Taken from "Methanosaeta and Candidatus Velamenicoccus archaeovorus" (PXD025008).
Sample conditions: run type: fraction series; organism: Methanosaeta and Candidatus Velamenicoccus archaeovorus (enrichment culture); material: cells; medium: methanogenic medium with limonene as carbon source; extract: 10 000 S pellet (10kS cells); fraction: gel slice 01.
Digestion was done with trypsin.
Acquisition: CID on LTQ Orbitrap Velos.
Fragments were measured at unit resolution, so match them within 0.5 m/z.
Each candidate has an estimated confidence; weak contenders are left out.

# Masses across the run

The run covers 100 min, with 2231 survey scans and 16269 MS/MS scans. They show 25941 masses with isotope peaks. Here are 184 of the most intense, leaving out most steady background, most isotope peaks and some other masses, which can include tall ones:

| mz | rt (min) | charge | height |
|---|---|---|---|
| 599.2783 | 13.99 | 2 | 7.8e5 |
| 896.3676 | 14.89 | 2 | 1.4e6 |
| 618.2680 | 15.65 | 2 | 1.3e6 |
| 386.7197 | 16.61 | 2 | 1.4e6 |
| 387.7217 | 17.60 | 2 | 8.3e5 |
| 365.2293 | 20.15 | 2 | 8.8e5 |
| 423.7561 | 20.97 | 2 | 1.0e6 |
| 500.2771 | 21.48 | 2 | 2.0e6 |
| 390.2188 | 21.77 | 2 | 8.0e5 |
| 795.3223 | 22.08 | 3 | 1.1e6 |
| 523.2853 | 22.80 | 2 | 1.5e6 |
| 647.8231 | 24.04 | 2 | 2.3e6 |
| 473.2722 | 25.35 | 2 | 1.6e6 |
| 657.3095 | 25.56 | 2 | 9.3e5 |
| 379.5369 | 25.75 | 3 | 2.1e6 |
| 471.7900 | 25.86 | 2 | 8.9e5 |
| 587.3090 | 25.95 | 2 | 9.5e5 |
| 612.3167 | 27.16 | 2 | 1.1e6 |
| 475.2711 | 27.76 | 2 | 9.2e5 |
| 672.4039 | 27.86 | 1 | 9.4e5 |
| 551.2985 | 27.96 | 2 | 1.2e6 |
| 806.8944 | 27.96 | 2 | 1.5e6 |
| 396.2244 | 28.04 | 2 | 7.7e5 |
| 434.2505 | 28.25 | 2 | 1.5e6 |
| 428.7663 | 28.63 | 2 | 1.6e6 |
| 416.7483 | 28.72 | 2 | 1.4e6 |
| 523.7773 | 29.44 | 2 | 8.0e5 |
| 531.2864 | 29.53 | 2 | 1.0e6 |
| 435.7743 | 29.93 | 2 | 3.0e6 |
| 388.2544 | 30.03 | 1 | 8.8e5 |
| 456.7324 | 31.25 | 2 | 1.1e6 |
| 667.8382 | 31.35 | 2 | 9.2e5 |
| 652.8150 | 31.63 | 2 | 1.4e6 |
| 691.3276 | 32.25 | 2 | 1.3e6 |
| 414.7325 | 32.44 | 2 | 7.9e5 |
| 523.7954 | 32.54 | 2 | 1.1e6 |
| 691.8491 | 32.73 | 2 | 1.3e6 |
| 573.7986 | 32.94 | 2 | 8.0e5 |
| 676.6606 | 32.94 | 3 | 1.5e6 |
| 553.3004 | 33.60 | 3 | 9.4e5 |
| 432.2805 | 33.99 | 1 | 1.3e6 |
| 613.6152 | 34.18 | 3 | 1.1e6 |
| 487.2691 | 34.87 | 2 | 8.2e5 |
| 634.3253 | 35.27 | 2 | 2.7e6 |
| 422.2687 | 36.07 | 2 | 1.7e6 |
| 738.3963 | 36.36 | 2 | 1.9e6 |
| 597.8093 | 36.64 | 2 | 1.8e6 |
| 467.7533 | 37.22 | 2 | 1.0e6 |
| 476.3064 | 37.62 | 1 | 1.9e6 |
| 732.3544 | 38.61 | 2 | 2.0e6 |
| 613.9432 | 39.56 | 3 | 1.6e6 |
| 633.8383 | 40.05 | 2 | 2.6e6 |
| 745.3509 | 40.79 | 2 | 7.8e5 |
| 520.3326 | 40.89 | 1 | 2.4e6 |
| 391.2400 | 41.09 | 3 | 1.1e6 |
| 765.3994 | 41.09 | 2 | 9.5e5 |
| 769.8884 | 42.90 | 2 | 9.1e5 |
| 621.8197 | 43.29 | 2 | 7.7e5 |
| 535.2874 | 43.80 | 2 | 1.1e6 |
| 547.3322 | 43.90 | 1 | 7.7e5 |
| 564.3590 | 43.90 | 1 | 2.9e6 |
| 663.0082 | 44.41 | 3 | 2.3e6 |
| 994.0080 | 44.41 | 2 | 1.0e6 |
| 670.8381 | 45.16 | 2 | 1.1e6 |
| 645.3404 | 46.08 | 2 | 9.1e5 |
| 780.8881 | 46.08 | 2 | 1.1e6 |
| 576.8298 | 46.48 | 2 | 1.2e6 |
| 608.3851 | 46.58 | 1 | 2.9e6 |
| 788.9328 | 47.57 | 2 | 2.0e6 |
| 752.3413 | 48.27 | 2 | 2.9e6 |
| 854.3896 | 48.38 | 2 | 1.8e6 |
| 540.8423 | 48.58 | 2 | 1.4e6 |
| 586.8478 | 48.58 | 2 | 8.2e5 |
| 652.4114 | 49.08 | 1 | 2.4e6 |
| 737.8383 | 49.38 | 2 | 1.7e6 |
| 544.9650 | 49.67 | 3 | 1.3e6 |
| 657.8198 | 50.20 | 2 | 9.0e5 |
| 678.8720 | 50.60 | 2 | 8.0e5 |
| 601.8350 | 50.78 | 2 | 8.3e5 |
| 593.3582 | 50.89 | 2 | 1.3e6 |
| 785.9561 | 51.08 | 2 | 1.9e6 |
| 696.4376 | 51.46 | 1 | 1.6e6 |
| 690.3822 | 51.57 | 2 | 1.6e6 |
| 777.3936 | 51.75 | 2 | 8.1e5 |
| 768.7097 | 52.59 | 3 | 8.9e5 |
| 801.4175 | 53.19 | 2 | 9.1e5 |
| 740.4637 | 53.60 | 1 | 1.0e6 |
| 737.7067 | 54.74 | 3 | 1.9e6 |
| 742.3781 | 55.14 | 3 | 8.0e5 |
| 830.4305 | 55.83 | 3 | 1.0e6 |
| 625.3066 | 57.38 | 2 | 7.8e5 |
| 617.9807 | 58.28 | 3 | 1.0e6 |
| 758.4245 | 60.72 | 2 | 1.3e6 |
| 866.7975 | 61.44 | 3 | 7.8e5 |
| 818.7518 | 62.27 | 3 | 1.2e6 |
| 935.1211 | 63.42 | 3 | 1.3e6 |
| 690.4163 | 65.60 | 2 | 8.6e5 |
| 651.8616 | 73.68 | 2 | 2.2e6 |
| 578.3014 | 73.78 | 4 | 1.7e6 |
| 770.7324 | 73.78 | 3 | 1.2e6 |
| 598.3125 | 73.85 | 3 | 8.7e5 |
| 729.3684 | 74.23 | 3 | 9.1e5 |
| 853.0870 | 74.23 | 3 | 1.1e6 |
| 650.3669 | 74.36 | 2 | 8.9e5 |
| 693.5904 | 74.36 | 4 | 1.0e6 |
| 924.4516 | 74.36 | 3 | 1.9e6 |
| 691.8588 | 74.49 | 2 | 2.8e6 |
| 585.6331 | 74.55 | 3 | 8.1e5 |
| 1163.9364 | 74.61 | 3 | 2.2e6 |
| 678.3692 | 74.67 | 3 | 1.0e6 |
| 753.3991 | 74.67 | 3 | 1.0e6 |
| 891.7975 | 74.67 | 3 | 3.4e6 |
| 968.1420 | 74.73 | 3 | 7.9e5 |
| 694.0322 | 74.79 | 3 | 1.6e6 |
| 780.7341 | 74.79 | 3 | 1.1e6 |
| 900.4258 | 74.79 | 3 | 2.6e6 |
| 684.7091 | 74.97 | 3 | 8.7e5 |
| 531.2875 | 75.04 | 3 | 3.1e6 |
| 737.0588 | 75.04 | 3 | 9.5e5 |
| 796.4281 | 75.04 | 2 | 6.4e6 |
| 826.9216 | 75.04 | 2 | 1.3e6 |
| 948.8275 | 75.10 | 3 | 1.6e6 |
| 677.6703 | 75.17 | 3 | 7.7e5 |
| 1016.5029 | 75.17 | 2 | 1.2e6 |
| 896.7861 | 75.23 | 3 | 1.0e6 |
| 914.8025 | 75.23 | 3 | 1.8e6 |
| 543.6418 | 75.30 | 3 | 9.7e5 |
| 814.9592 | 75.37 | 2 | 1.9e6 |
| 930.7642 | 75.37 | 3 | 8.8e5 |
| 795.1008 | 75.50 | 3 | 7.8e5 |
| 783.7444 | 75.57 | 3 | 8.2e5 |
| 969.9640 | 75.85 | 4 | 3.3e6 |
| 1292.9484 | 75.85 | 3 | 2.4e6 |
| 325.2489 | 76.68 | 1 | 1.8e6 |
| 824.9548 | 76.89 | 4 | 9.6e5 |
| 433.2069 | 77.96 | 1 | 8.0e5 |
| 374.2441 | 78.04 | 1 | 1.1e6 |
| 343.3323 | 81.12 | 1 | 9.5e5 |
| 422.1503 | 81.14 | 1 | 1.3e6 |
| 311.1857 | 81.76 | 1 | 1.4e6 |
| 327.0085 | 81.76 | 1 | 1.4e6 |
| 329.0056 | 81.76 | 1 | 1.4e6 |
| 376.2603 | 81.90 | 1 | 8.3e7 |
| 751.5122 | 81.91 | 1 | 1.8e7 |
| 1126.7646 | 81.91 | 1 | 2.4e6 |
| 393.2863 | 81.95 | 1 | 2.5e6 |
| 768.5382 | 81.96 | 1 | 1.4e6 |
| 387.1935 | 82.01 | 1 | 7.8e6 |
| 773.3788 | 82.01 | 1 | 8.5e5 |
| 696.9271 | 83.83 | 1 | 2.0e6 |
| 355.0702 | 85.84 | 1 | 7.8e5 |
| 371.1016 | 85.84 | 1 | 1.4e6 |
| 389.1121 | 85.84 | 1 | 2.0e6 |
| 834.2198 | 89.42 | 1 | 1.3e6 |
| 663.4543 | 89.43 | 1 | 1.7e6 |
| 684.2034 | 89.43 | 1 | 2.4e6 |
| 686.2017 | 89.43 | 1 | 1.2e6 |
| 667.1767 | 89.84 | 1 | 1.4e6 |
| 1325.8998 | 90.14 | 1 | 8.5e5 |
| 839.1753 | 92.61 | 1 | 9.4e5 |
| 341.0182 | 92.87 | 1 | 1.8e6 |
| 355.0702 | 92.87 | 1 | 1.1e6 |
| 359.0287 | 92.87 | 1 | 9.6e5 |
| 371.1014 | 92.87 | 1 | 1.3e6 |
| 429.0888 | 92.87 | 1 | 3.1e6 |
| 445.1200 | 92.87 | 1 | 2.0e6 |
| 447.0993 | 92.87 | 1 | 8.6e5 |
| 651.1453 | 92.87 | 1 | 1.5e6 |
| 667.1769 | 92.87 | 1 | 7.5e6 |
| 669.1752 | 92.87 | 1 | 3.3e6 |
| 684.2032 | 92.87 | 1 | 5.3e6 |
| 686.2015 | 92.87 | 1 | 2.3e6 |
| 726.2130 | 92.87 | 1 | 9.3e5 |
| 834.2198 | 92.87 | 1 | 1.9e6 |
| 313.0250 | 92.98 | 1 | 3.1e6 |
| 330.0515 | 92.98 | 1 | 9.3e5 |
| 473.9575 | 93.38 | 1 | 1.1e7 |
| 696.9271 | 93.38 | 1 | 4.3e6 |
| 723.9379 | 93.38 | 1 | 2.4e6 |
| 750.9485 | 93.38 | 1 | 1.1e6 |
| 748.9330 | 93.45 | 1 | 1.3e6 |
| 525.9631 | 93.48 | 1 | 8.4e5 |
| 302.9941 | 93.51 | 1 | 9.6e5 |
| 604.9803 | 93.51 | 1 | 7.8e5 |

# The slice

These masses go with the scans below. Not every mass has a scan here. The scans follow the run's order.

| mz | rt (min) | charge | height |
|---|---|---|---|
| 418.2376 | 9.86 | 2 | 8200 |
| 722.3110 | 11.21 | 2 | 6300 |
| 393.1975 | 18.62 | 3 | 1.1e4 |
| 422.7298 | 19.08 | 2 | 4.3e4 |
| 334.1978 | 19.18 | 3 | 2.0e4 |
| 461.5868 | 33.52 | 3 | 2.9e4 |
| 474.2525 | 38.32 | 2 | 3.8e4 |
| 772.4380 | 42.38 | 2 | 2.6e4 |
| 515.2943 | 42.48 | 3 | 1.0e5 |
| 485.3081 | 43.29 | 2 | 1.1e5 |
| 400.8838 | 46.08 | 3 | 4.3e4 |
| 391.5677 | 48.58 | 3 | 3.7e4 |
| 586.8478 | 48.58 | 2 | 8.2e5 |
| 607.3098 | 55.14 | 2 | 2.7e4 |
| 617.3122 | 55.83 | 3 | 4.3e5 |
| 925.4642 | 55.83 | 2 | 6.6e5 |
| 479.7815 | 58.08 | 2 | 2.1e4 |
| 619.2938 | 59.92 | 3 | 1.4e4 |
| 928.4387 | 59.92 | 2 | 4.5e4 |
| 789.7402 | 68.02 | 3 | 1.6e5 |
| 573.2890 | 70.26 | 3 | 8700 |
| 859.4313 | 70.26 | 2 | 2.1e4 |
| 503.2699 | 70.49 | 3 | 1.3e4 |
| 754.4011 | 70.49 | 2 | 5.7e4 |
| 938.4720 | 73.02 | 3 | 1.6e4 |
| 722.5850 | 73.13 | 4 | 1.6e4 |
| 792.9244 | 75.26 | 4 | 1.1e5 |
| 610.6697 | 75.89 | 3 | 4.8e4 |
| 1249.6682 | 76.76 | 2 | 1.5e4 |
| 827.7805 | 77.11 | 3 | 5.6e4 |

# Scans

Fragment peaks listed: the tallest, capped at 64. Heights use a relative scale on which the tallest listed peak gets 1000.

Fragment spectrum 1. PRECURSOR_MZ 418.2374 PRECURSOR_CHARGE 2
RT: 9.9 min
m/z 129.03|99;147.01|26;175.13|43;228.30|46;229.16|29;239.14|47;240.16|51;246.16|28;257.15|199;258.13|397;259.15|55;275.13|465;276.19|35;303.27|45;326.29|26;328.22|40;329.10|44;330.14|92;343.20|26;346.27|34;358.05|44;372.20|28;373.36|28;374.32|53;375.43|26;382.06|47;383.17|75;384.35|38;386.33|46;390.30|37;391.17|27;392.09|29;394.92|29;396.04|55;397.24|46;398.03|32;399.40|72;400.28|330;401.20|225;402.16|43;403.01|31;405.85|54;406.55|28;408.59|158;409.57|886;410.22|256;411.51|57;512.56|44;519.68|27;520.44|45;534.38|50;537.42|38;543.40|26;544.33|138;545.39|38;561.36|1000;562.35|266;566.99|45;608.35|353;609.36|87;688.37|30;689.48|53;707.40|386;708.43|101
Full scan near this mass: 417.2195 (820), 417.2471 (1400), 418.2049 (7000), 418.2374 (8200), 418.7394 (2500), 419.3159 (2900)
Labelled peaks:
b2: 228.30
y2-H2O: 257.15
y2: 275.13
y3-H2O: 372.20
y3: 390.30
parent-H2O^2: 409.57
parent-NH3^2: 410.22
b5-H2O: 543.40
b5-NH3: 544.33
b5-NH3 M+1: 545.39
b5: 561.36
b5 M+1: 562.35
y5: 608.35
y5 M+1: 609.36
y6: 707.40
y6 M+1: 708.43
Interpretation: KVAFDQK
Confidence in the match: 98%

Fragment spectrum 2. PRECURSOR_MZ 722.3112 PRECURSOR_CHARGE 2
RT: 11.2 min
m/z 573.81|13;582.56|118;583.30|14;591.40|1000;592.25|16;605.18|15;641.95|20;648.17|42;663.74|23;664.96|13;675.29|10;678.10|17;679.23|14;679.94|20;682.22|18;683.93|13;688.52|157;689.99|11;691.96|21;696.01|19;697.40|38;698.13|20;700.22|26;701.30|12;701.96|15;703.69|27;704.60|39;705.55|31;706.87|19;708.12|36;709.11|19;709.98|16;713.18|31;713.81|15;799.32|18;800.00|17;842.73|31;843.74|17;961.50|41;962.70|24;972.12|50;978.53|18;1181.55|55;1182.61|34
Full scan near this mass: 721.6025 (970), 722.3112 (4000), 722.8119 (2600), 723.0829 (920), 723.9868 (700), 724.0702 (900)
Labelled peaks: none made
Interpretation: unknown

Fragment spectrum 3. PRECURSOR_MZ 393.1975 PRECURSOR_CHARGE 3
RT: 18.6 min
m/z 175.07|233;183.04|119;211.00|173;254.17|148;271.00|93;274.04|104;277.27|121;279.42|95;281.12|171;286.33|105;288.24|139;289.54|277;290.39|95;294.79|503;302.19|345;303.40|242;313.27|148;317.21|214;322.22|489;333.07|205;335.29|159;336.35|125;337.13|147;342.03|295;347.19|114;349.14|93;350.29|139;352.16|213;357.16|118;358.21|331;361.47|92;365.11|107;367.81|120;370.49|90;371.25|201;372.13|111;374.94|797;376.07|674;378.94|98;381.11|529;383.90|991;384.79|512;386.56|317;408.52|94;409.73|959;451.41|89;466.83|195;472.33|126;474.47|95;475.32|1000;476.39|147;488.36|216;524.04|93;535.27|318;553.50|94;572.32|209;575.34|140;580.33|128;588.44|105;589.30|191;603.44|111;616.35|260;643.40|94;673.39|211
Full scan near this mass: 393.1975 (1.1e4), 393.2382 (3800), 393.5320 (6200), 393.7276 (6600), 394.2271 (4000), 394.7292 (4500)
Labelled peaks:
y1 or a2: 175.07
y5^2: 288.24
b5^2: 302.19
y3: 374.94
b8^2: 466.83
y8^2 or b4-H2O: 488.36
y9^2: 524.04
y5: 575.34
b5: 603.44
Interpretation: MARFPEAEAR
Confidence in the match: 90%

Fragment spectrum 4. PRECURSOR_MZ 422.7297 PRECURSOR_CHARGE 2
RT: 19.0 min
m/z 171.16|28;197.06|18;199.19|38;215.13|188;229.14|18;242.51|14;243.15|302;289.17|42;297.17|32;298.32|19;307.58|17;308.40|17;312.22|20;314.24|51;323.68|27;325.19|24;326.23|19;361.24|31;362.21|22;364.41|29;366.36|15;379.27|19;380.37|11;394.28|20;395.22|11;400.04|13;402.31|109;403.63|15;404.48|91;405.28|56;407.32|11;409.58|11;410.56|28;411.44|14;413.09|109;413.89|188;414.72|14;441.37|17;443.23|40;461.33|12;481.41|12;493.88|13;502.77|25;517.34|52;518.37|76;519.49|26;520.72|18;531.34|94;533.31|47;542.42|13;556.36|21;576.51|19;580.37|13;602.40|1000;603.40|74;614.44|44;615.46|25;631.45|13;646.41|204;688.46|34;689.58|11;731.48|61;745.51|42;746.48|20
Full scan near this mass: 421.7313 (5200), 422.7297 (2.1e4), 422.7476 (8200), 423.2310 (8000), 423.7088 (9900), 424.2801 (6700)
Labelled peaks:
a2: 215.13
b2: 243.15
y2: 289.17
b3: 314.24
y3: 402.31
parent-H2O^2: 413.89
b4: 443.23
y4: 531.34
b5: 556.36
y5: 602.40
y5 M+1: 603.40
y6: 731.48
Interpretation: LEAEINR
Confidence in the match: 95%

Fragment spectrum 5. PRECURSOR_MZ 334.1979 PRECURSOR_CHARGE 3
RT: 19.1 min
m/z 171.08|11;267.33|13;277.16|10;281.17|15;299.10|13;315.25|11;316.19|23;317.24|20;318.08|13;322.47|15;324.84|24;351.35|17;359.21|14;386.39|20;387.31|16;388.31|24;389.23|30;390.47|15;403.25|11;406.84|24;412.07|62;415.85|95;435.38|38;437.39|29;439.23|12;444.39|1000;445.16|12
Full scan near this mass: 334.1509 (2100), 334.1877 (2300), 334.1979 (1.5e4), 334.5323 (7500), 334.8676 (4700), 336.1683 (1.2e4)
Labelled peaks:
y7^2: 415.85
y8^2: 444.39
Interpretation: LGETLKSPR
Confidence in the match: 70%
Other contenders: something else, 30%

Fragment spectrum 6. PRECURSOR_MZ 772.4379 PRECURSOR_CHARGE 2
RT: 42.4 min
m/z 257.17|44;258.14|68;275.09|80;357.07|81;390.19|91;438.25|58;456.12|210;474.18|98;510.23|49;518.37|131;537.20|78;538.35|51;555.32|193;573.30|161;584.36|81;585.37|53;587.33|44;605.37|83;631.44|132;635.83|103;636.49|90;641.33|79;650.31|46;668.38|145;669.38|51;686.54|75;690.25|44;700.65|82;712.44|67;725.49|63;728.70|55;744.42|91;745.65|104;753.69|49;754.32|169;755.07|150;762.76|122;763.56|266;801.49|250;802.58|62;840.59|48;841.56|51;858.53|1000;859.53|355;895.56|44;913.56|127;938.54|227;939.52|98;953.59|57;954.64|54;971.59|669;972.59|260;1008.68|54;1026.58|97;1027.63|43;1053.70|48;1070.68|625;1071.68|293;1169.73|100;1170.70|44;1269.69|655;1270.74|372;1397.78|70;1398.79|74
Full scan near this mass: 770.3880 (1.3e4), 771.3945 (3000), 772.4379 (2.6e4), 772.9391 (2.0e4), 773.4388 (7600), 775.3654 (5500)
Labelled peaks:
y2-H2O: 257.17
y2-NH3: 258.14
y2: 275.09
b4-H2O: 357.07
y3: 390.19
b5-H2O: 456.12
b5: 474.18
y4: 518.37
b6-H2O: 555.32
b6: 573.30
y5: 631.44
y12^2 or b13^2: 635.83
b7-H2O: 668.38
b7: 686.54
y13^2: 700.65
b8-H2O: 725.49
y6: 744.42
parent-H2O^2: 763.56
y7: 801.49
y7 M+1: 802.58
y8-H2O: 840.59
y8-NH3: 841.56
y8: 858.53
y8 M+1: 859.53
b10-H2O: 895.56
b10: 913.56
y9-H2O: 953.59
y9: 971.59
y9 M+1: 972.59
b11-H2O: 1008.68
b11: 1026.58
b11 M+1: 1027.63
y10-NH3: 1053.70
y10: 1070.68
y10 M+1: 1071.68
y11: 1169.73
y11 M+1: 1170.70
b13: 1269.69
y12: 1270.74
b14: 1397.78
b14 M+1: 1398.79
Interpretation: SGETVVIGGLIKDQK
Confidence in the match: 99%

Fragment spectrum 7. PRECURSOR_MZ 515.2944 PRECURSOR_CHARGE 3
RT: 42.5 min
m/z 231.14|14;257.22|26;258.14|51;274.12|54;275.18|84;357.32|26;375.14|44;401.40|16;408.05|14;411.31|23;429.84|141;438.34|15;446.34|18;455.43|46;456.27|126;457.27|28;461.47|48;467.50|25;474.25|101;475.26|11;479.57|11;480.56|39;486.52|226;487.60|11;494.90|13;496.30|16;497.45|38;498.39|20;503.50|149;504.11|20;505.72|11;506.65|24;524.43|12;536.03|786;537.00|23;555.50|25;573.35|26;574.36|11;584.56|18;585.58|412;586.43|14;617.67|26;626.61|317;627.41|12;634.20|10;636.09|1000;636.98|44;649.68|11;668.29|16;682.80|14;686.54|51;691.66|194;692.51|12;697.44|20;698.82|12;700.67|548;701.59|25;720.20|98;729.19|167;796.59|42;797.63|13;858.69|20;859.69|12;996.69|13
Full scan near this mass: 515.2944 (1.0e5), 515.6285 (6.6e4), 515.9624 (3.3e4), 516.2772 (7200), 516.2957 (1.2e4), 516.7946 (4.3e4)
The same neutral mass as scan 6, at another charge and at about the same time. The peaks in common include that scan's b5, b6, y2 and y13^2.
Labelled peaks:
y2-H2O: 257.22
y2-NH3: 258.14
b3: 274.12
y2: 275.18
b4: 375.14
y8^2: 429.84
b5-H2O: 456.27
b5: 474.25
b5 M+1: 475.26
y9^2 or y14^3: 486.52
y10^2: 536.03
b6: 573.35
b6 M+1: 574.36
y11^2: 585.58
b13-H2O^2: 626.61
y12^2: 636.09
y13-H2O^2: 691.66
y13^2: 700.67
y14-H2O^2: 720.20
y14^2: 729.19
Interpretation: SGETVVIGGLIKDQK
Confidence in the match: 99%

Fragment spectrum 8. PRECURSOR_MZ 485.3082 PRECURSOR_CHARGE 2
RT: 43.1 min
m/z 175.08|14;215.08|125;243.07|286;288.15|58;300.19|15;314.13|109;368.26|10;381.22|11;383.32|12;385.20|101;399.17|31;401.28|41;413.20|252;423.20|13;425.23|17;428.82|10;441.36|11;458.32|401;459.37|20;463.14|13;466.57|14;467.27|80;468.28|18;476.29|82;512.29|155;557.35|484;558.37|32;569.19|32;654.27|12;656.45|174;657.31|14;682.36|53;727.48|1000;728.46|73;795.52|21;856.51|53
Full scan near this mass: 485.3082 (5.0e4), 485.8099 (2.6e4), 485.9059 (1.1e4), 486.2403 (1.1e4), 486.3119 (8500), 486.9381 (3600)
Labelled peaks:
y1: 175.08
a2: 215.08
b2: 243.07
y2: 288.15
b3: 314.13
a4: 385.20
y3: 401.28
b4: 413.20
y4: 458.32
y4 M+1: 459.37
parent-H2O^2: 476.29
b5: 512.29
y5: 557.35
y5 M+1: 558.37
b6: 569.19
y6: 656.45
y6 M+1: 657.31
b7: 682.36
y7: 727.48
y7 M+1: 728.46
b8: 795.52
y8: 856.51
Interpretation: IEAVVGIIR
Confidence in the match: 99%

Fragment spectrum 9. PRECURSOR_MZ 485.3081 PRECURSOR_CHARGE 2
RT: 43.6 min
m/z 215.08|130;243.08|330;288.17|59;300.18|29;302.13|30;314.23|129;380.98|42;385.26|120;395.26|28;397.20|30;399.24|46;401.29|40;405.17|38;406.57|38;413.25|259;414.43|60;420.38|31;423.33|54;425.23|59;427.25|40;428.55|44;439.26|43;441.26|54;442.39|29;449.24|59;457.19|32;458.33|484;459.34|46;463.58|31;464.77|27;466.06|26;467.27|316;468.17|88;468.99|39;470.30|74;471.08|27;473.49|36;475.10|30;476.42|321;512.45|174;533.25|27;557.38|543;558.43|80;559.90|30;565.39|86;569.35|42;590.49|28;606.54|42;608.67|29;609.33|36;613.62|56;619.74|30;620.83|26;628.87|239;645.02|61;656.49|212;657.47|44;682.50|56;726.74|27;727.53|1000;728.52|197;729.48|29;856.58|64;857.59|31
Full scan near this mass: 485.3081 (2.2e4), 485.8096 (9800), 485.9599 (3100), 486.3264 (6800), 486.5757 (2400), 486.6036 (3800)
Same precursor as scan 8 and at about the same time. Recurring here: scan 8's b7, y2, y3, y4, y5, y6, y7 and y8.
Labelled peaks:
a2: 215.08
b2: 243.08
y2: 288.17
b3: 314.23
a4: 385.26
b4-H2O: 395.26
y3: 401.29
b4: 413.25
b4 M+1: 414.43
y4-NH3: 441.26
y4: 458.33
y4 M+1: 459.34
parent-H2O^2: 476.42
b5: 512.45
y5: 557.38
y5 M+1: 558.43
b6: 569.35
y6: 656.49
y6 M+1: 657.47
b7: 682.50
y7: 727.53
y7 M+1: 728.52
y8: 856.58
y8 M+1: 857.59
Interpretation: IEAVVGIIR
Confidence in the match: 99%

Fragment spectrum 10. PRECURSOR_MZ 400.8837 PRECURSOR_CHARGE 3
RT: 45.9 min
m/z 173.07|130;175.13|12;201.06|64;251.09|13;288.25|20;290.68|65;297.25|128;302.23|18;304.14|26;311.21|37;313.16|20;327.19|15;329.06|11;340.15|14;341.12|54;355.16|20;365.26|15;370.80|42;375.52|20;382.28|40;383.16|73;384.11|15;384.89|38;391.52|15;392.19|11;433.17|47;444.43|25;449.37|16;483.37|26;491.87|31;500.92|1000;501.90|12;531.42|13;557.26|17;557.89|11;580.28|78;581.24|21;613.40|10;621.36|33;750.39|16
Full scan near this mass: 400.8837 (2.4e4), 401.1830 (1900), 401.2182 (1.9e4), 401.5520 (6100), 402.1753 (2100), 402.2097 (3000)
Labelled peaks:
a2: 173.07
b2: 201.06
y2: 304.14
b6^2: 311.21
b7^2: 384.89
y3: 433.17
y7^2: 444.43
y8-H2O^2: 491.87
y8^2: 500.92
y4: 580.28
y4 M+1: 581.24
b6: 621.36
Interpretation: SLIHGIFEER
Confidence in the match: 99%

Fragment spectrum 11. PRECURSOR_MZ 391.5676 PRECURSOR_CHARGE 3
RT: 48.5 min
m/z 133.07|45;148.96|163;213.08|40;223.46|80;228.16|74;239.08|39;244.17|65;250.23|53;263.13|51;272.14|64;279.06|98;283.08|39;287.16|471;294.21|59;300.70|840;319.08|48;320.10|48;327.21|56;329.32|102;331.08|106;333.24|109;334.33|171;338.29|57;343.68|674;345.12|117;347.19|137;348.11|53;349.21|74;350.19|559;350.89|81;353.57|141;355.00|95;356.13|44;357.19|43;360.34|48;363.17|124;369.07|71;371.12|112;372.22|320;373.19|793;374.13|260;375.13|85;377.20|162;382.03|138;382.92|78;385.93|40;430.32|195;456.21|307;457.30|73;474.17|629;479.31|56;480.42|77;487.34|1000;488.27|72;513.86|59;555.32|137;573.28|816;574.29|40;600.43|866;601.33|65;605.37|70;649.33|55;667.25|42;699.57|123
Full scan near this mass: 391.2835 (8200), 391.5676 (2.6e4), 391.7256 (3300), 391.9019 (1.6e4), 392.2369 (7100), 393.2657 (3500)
Against scan 6, the neutral mass is about 371.18 Da lighter. The peaks in common include that scan's b5 and b6. Moved by the same mass: that scan's y6 to 373.19 (y3 here), y7 to 430.32 (y4 here), y8 to 487.34 (y5 here), y9 to 600.43 (y6 here), y10 to 699.57 (y7 here).
Labelled peaks:
b6^2: 287.16
y6^2: 300.70
b7^2: 343.68
a4: 347.19
y7^2: 350.19
b8-H2O^2: 363.17
b8^2: 372.22
y3: 373.19
y3 M+1: 374.13
y4: 430.32
b5-H2O: 456.21
b5: 474.17
y5: 487.34
y5 M+1: 488.27
b11^2: 513.86
b6-H2O: 555.32
b6: 573.28
b6 M+1: 574.29
y6: 600.43
y6 M+1: 601.33
y7: 699.57
Interpretation: SGETVVIGGLIK
Confidence in the match: 99%

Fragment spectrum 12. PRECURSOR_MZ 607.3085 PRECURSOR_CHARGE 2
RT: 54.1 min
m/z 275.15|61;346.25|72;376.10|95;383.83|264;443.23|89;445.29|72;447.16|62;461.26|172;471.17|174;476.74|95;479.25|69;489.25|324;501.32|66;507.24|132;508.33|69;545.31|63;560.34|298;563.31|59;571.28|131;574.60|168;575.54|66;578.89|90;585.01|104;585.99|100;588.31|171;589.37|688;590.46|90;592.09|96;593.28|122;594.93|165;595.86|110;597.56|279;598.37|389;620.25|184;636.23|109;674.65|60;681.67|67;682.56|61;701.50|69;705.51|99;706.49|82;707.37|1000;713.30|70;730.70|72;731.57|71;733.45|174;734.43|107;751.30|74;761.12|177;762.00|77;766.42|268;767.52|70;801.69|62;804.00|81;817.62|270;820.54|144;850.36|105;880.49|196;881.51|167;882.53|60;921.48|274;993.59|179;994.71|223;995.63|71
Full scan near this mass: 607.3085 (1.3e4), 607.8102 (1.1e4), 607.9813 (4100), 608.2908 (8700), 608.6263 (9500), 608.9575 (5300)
Labelled peaks:
y3: 346.25
b3-H2O: 376.10
y4: 445.29
y8^2: 461.26
a4: 479.25
b4-H2O: 489.25
b4: 507.24
y5: 560.34
parent-H2O^2: 598.37
b5-H2O: 636.23
y6: 707.37
b6-H2O: 751.30
y7: 820.54
b7-H2O: 850.36
y8 or b8-H2O: 921.48
Interpretation: EYTIFDVAQK
Confidence in the match: 99%

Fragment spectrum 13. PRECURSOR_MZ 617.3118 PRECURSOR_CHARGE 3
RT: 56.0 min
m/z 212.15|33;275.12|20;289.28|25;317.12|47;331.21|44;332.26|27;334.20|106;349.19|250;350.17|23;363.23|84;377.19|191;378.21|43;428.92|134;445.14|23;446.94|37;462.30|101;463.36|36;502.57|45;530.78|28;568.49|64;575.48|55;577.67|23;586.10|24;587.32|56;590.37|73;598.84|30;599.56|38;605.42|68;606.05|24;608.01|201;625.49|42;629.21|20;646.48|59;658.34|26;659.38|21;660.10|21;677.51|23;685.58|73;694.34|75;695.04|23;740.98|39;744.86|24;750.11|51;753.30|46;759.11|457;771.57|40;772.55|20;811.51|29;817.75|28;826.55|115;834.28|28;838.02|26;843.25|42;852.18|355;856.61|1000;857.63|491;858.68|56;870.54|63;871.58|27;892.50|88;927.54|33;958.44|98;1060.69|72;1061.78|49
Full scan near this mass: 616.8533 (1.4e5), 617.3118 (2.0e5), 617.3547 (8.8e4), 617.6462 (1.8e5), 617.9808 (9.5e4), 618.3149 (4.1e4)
Labelled peaks:
y2: 334.20
b8^2: 446.94
b5: 590.37
y13^2: 744.86
b14^2: 759.11
y14^2: 826.55
b15^2: 852.18
b8: 892.50
y8: 958.44
Interpretation: VVYDISSKPPSTIEWE
Confidence in the match: 99%

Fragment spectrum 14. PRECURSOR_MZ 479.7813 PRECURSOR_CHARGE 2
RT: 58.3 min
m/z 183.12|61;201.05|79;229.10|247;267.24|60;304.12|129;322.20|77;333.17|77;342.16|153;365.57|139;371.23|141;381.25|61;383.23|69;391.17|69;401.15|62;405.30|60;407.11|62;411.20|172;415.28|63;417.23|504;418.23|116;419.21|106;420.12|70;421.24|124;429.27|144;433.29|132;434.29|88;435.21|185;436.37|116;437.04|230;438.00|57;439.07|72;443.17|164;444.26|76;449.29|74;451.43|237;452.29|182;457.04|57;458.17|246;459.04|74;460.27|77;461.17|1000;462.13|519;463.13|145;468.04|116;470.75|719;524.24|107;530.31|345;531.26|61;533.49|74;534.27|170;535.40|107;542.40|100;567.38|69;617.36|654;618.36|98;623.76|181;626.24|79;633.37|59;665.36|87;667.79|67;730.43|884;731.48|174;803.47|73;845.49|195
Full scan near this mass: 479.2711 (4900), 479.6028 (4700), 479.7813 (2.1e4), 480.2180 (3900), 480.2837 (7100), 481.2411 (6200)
Labelled peaks:
a2: 201.05
b2: 229.10
y2: 304.12
b3: 342.16
b4-H2O: 411.20
y3: 417.23
y3 M+1: 418.23
b4: 429.27
parent-H2O^2: 470.75
b5-H2O: 524.24
y4: 530.31
y4 M+1: 531.26
b5: 542.40
y5: 617.36
y5 M+1: 618.36
y6: 730.43
y6 M+1: 731.48
y7: 845.49
Interpretation: IDLSILER
Confidence in the match: 99%

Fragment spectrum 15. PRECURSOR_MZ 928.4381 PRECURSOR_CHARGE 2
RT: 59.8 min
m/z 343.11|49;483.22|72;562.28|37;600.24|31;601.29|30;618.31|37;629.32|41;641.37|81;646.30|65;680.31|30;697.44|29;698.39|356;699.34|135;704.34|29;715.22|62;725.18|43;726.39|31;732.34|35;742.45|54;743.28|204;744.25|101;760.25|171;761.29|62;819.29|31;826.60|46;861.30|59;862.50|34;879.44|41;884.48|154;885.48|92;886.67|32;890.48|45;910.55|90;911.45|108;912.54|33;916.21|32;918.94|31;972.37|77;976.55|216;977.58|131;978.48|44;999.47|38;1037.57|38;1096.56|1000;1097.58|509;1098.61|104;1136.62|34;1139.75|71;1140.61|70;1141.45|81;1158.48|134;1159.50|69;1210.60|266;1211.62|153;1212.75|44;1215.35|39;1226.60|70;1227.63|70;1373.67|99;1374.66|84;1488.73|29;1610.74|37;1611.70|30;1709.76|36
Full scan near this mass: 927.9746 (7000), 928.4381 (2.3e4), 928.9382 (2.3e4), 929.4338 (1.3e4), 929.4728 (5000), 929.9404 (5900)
Labelled peaks:
b4: 483.22
a5: 618.31
y6: 641.37
b5: 646.30
y7-H2O: 680.31
y7: 698.39
y7 M+1: 699.34
a6: 732.34
b6-NH3: 743.28
b6-NH3 M+1: 744.25
b6: 760.25
b6 M+1: 761.29
y14^2: 826.60
y8: 884.48
y8 M+1: 885.48
b8: 972.37
y9: 999.47
y10: 1096.56
y10 M+1: 1097.58
b9-NH3: 1141.45
b9: 1158.48
b9 M+1: 1159.50
y11: 1210.60
y11 M+1: 1211.62
b10: 1215.35
y12: 1373.67
y12 M+1: 1374.66
y13: 1488.73
b14: 1610.74
b14 M+1: 1611.70
b15: 1709.76
Interpretation: FGYDYNPDWGPQGIVK
Confidence in the match: 99%

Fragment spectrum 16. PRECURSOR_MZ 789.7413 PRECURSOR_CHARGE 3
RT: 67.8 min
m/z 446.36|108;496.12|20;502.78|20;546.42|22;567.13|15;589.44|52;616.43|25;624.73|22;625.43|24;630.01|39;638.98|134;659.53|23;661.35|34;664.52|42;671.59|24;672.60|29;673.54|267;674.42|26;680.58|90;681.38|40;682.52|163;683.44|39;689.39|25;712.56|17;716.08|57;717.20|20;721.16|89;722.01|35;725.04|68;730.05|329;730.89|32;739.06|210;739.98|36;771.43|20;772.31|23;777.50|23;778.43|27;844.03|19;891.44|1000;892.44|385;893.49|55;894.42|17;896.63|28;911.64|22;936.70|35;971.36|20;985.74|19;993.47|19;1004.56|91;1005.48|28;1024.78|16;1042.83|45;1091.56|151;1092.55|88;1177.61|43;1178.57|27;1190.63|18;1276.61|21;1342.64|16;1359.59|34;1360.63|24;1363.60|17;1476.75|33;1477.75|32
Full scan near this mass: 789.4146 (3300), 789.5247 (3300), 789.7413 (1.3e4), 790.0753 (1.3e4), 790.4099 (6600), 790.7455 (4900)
Labelled peaks:
b11^2: 589.44
b12^2: 638.98
b6: 661.35
b13-H2O^2: 673.54
y13-NH3^2: 680.58
b13^2: 682.52
b14-H2O^2: 730.05
b14^2: 739.06
b7-NH3: 772.31
b15-H2O^2: 778.43
y8: 891.44
y8 M+1: 892.44
y17^2: 911.64
b18^2: 936.70
y9: 1004.56
y9 M+1: 1005.48
y10: 1091.56
y10 M+1: 1092.55
b11: 1177.61
b11 M+1: 1178.57
y11: 1190.63
b12: 1276.61
b13: 1363.60
b14: 1476.75
Interpretation: LGIDFDKTTGEVSLPINASFDK
Confidence in the match: 99%

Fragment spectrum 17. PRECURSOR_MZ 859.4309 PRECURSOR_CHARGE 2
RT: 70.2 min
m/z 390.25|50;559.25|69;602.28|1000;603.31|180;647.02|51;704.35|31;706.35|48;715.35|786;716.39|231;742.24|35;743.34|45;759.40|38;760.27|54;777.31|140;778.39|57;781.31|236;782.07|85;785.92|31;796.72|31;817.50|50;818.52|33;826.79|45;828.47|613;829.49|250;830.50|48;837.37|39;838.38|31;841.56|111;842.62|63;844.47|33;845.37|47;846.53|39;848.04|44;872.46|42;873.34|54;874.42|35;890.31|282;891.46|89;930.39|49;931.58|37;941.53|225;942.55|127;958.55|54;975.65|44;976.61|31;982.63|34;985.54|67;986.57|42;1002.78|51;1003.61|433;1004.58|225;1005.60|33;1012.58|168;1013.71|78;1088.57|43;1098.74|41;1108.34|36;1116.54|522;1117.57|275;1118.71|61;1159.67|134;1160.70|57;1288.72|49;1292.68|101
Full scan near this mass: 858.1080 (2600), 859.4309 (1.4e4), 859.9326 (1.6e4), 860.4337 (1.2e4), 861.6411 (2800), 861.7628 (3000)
Labelled peaks:
y3: 390.25
b5: 559.25
y5: 602.28
y5 M+1: 603.31
b6: 706.35
y6: 715.35
y6 M+1: 716.39
b7-H2O: 759.40
b7: 777.31
b7 M+1: 778.39
y7: 828.47
y7 M+1: 829.49
b8-H2O: 872.46
b8: 890.31
b8 M+1: 891.46
y8: 941.53
y8 M+1: 942.55
b9-H2O: 985.54
b9-H2O M+1: 986.57
b9: 1003.61
b9 M+1: 1004.58
y9: 1012.58
y9 M+1: 1013.71
a10: 1088.57
b10: 1116.54
b10 M+1: 1117.57
y10: 1159.67
y10 M+1: 1160.70
y11: 1288.72
Interpretation: WGGEEFAIILPDTNR
Confidence in the match: 99%

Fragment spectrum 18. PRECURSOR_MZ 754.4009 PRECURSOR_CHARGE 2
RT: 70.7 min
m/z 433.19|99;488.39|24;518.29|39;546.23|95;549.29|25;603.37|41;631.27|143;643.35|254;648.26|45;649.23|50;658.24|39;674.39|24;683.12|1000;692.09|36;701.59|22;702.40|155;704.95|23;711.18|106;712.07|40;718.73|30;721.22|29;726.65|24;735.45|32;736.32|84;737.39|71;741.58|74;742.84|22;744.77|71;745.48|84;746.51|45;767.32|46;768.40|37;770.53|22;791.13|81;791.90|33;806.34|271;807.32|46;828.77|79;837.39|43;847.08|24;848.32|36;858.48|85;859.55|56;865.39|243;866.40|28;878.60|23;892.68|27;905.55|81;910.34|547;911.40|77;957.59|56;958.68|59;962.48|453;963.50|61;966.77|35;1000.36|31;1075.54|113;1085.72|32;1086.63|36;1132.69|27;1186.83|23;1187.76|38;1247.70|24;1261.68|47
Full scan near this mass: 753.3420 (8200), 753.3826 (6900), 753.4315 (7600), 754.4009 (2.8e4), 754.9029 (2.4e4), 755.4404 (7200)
Labelled peaks:
b3: 433.19
a4: 518.29
y5 or b4: 546.23
b5: 603.37
y11^2: 631.27
y6: 643.35
a6: 674.39
b6: 702.40
parent-H2O^2: 745.48
y7: 806.34
y7 M+1: 807.32
a7: 837.39
b7: 865.39
b7 M+1: 866.40
y8: 905.55
y9: 962.48
y9 M+1: 963.50
y10: 1075.54
b10: 1132.69
b11: 1247.70
y11: 1261.68
Interpretation: VFWIGVYPGLDNK
Confidence in the match: 99%

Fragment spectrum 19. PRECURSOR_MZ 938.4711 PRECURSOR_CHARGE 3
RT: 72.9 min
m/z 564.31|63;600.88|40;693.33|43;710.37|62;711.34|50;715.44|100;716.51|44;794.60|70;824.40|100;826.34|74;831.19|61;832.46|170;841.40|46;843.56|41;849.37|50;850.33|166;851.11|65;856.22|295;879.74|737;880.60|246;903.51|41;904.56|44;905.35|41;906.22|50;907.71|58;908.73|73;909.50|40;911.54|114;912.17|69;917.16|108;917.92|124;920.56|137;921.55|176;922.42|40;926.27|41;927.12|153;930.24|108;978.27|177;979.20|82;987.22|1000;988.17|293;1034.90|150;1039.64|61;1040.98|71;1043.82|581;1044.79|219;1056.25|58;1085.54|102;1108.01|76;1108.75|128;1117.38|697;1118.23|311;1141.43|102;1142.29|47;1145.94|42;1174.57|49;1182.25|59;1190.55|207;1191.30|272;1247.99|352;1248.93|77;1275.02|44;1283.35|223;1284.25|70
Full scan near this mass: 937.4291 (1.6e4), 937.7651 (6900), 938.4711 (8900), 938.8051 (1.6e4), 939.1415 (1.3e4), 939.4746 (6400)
Labelled peaks:
b5-NH3: 564.31
b6-H2O: 710.37
y7: 715.44
y7 M+1: 716.51
b7-NH3: 824.40
y15^2: 831.19
y22^3: 832.46
b7: 841.40
y8: 843.56
y16^2: 879.74
b16-H2O^2: 920.56
y17^2: 930.24
y18^2: 987.22
y19^2: 1043.82
b19^2: 1085.54
y20^2: 1117.38
y21^2: 1190.55
y22^2: 1247.99
y23^2: 1283.35
Interpretation: TFANFM[Oxidation]INTPTETEEDLKATIALAR
Confidence in the match: 99%

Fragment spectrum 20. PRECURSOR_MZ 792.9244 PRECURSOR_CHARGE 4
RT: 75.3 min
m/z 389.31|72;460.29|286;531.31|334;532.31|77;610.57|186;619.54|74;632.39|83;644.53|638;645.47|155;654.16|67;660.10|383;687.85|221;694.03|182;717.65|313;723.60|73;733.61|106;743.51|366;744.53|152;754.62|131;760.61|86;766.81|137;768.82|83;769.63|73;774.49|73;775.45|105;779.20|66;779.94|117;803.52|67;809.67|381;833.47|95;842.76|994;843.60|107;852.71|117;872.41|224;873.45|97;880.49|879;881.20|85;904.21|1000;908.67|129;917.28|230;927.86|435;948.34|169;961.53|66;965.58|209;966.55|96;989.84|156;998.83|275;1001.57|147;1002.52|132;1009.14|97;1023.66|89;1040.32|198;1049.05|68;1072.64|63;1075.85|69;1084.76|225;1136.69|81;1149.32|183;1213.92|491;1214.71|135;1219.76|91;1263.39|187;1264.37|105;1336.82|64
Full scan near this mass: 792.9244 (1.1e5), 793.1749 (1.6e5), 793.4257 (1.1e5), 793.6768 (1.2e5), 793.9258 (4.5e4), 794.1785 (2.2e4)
Labelled peaks:
y3: 389.31
y4: 460.29
y5: 531.31
y5 M+1: 532.31
b12^2: 619.54
y6: 644.53
y6 M+1: 645.47
y7: 743.51
y7 M+1: 744.53
y21^3: 754.62
b15^2: 768.82
b8: 809.67
b16^2: 833.47
y16^2: 852.71
y8: 872.41
y8 M+1: 873.45
y17^2: 917.28
b18^2: 948.34
b19^2: 998.83
y9: 1001.57
b10: 1023.66
b20^2: 1049.05
y10: 1072.64
b21^2: 1084.76
b11: 1136.69
b22^2: 1149.32
b23^2: 1213.92
b12-H2O: 1219.76
b24^2: 1263.39
b13: 1336.82
Interpretation: VPTPDVSLVDLTVEAEKTTTAEEVIAALEK
Confidence in the match: 99%

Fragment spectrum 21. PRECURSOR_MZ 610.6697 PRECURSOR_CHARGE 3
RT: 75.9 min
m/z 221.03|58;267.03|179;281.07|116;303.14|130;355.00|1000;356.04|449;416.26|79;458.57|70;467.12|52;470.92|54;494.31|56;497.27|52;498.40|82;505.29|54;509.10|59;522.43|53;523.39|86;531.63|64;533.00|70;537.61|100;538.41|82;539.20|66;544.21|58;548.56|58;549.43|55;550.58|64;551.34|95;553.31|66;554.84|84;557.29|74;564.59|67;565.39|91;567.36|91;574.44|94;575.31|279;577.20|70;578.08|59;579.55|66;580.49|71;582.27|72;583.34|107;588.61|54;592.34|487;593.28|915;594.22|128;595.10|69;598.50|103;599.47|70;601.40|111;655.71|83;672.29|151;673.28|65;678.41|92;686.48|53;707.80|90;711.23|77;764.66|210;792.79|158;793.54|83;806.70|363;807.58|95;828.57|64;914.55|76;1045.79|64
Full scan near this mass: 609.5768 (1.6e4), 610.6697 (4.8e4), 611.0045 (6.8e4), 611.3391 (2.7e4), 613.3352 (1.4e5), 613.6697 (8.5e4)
Labelled peaks:
y3: 303.14
y4: 416.26
y9^2: 494.31
b10^2: 523.39
y5: 544.21
y6: 672.29
y6 M+1: 673.28
b13^2: 707.80
b14^2: 764.66
b15^2: 792.79
y15^2: 806.70
b16^2: 828.57
b9: 914.55
Interpretation: FAPSVDIIAMLQQLGAR
Confidence in the match: 90%

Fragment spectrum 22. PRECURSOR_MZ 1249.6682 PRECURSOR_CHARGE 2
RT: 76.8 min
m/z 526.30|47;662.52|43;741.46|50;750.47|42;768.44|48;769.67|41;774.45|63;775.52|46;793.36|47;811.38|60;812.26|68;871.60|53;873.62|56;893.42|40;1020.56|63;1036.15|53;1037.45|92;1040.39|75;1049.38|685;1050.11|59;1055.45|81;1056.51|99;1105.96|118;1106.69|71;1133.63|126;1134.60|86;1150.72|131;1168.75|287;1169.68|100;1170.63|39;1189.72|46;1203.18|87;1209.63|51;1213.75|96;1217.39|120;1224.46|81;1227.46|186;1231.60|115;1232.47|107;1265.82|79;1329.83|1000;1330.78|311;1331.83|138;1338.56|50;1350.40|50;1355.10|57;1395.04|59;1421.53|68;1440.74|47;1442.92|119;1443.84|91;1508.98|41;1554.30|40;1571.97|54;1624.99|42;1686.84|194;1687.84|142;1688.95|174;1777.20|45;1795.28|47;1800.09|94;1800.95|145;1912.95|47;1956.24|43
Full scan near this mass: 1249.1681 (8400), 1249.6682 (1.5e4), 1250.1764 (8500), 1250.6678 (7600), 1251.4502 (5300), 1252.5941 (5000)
Labelled peaks:
y8: 774.45
y9: 873.62
y10: 1020.56
y20^2: 1049.38
b10: 1055.45
y21^2: 1105.96
y11: 1133.63
y11 M+1: 1134.60
b11-H2O: 1150.72
b11: 1168.75
b11 M+1: 1169.68
b12: 1265.82
y13: 1329.83
y13 M+1: 1330.78
y14: 1442.92
y14 M+1: 1443.84
y15: 1571.97
b15: 1624.99
y16: 1686.84
y16 M+1: 1687.84
y17: 1800.09
Interpretation: SAEIPSLIDELPVLM[Oxidation]VAASLAEGR as its M+1 isotope
Confidence in the match: 99%

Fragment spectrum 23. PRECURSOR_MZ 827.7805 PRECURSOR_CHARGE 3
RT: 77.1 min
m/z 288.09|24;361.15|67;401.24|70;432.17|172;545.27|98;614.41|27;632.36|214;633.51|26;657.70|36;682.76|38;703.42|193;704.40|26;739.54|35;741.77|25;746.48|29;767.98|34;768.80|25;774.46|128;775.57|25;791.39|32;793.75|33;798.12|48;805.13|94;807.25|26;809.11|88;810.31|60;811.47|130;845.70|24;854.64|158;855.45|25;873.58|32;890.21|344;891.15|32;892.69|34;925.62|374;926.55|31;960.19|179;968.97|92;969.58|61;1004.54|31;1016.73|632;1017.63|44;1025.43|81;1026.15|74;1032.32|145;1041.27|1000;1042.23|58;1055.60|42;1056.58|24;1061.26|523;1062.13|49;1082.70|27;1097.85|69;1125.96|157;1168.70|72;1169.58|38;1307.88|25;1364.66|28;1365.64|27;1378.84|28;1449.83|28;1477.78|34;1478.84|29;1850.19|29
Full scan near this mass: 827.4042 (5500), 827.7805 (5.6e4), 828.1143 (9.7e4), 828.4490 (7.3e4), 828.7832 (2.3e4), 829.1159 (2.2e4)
Labelled peaks:
b3: 288.09
y3: 361.15
b4: 401.24
y4: 432.17
y5: 545.27
y6-H2O: 614.41
y6: 632.36
y7: 703.42
y7 M+1: 704.40
b14^2: 739.54
y8: 774.46
y8 M+1: 775.57
b15^2: 805.13
b8: 811.47
b16^2: 854.64
y9: 873.58
b17^2: 890.21
y17^2: 892.69
b18^2: 925.62
b9: 926.55
b19-H2O^2: 960.19
b19^2: 968.97
y10: 1004.54
b20-H2O^2: 1016.73
b20^2: 1025.43
y20-H2O^2: 1032.32
y20^2: 1041.27
b10: 1055.60
b10 M+1: 1056.58
b21^2: 1061.26
y21^2: 1097.85
b22^2: 1125.96
b11: 1168.70
b11 M+1: 1169.58
b13: 1364.66
b13 M+1: 1365.64
b14: 1477.78
b14 M+1: 1478.84
Interpretation: SAEIPSLIDELPVLMVAASLAEGR
Confidence in the match: 99%

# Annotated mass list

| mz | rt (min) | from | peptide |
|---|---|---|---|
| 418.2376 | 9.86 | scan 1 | KVAFDQK |
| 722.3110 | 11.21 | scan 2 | unlabelled |
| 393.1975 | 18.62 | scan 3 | MARFPEAEAR |
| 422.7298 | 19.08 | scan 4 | LEAEINR |
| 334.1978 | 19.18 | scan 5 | LGETLKSPR (uncertain) |
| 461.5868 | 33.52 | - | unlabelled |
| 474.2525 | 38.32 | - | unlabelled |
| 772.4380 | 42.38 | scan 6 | SGETVVIGGLIKDQK |
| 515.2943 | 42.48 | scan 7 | SGETVVIGGLIKDQK |
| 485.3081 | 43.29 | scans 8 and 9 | IEAVVGIIR |
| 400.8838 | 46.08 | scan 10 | SLIHGIFEER |
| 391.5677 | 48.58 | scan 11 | SGETVVIGGLIK |
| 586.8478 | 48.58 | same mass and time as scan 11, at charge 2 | SGETVVIGGLIK |
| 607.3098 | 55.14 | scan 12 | EYTIFDVAQK |
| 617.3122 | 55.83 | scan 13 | VVYDISSKPPSTIEWE |
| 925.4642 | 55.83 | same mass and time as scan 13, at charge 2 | VVYDISSKPPSTIEWE |
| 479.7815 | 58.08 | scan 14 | IDLSILER |
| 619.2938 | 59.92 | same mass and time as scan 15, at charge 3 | FGYDYNPDWGPQGIVK |
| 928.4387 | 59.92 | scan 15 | FGYDYNPDWGPQGIVK |
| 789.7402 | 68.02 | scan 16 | LGIDFDKTTGEVSLPINASFDK |
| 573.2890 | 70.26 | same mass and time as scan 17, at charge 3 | WGGEEFAIILPDTNR |
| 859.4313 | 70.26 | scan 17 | WGGEEFAIILPDTNR |
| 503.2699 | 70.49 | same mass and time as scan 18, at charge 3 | VFWIGVYPGLDNK |
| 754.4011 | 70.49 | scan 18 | VFWIGVYPGLDNK |
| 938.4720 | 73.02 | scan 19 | TFANFM[Oxidation]INTPTETEEDLKATIALAR |
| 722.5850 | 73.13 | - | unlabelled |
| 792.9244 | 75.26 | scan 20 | VPTPDVSLVDLTVEAEKTTTAEEVIAALEK |
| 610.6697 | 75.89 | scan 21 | FAPSVDIIAMLQQLGAR |
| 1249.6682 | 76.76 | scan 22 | SAEIPSLIDELPVLM[Oxidation]VAASLAEGR as its M+1 isotope |
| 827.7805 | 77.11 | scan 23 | SAEIPSLIDELPVLMVAASLAEGR |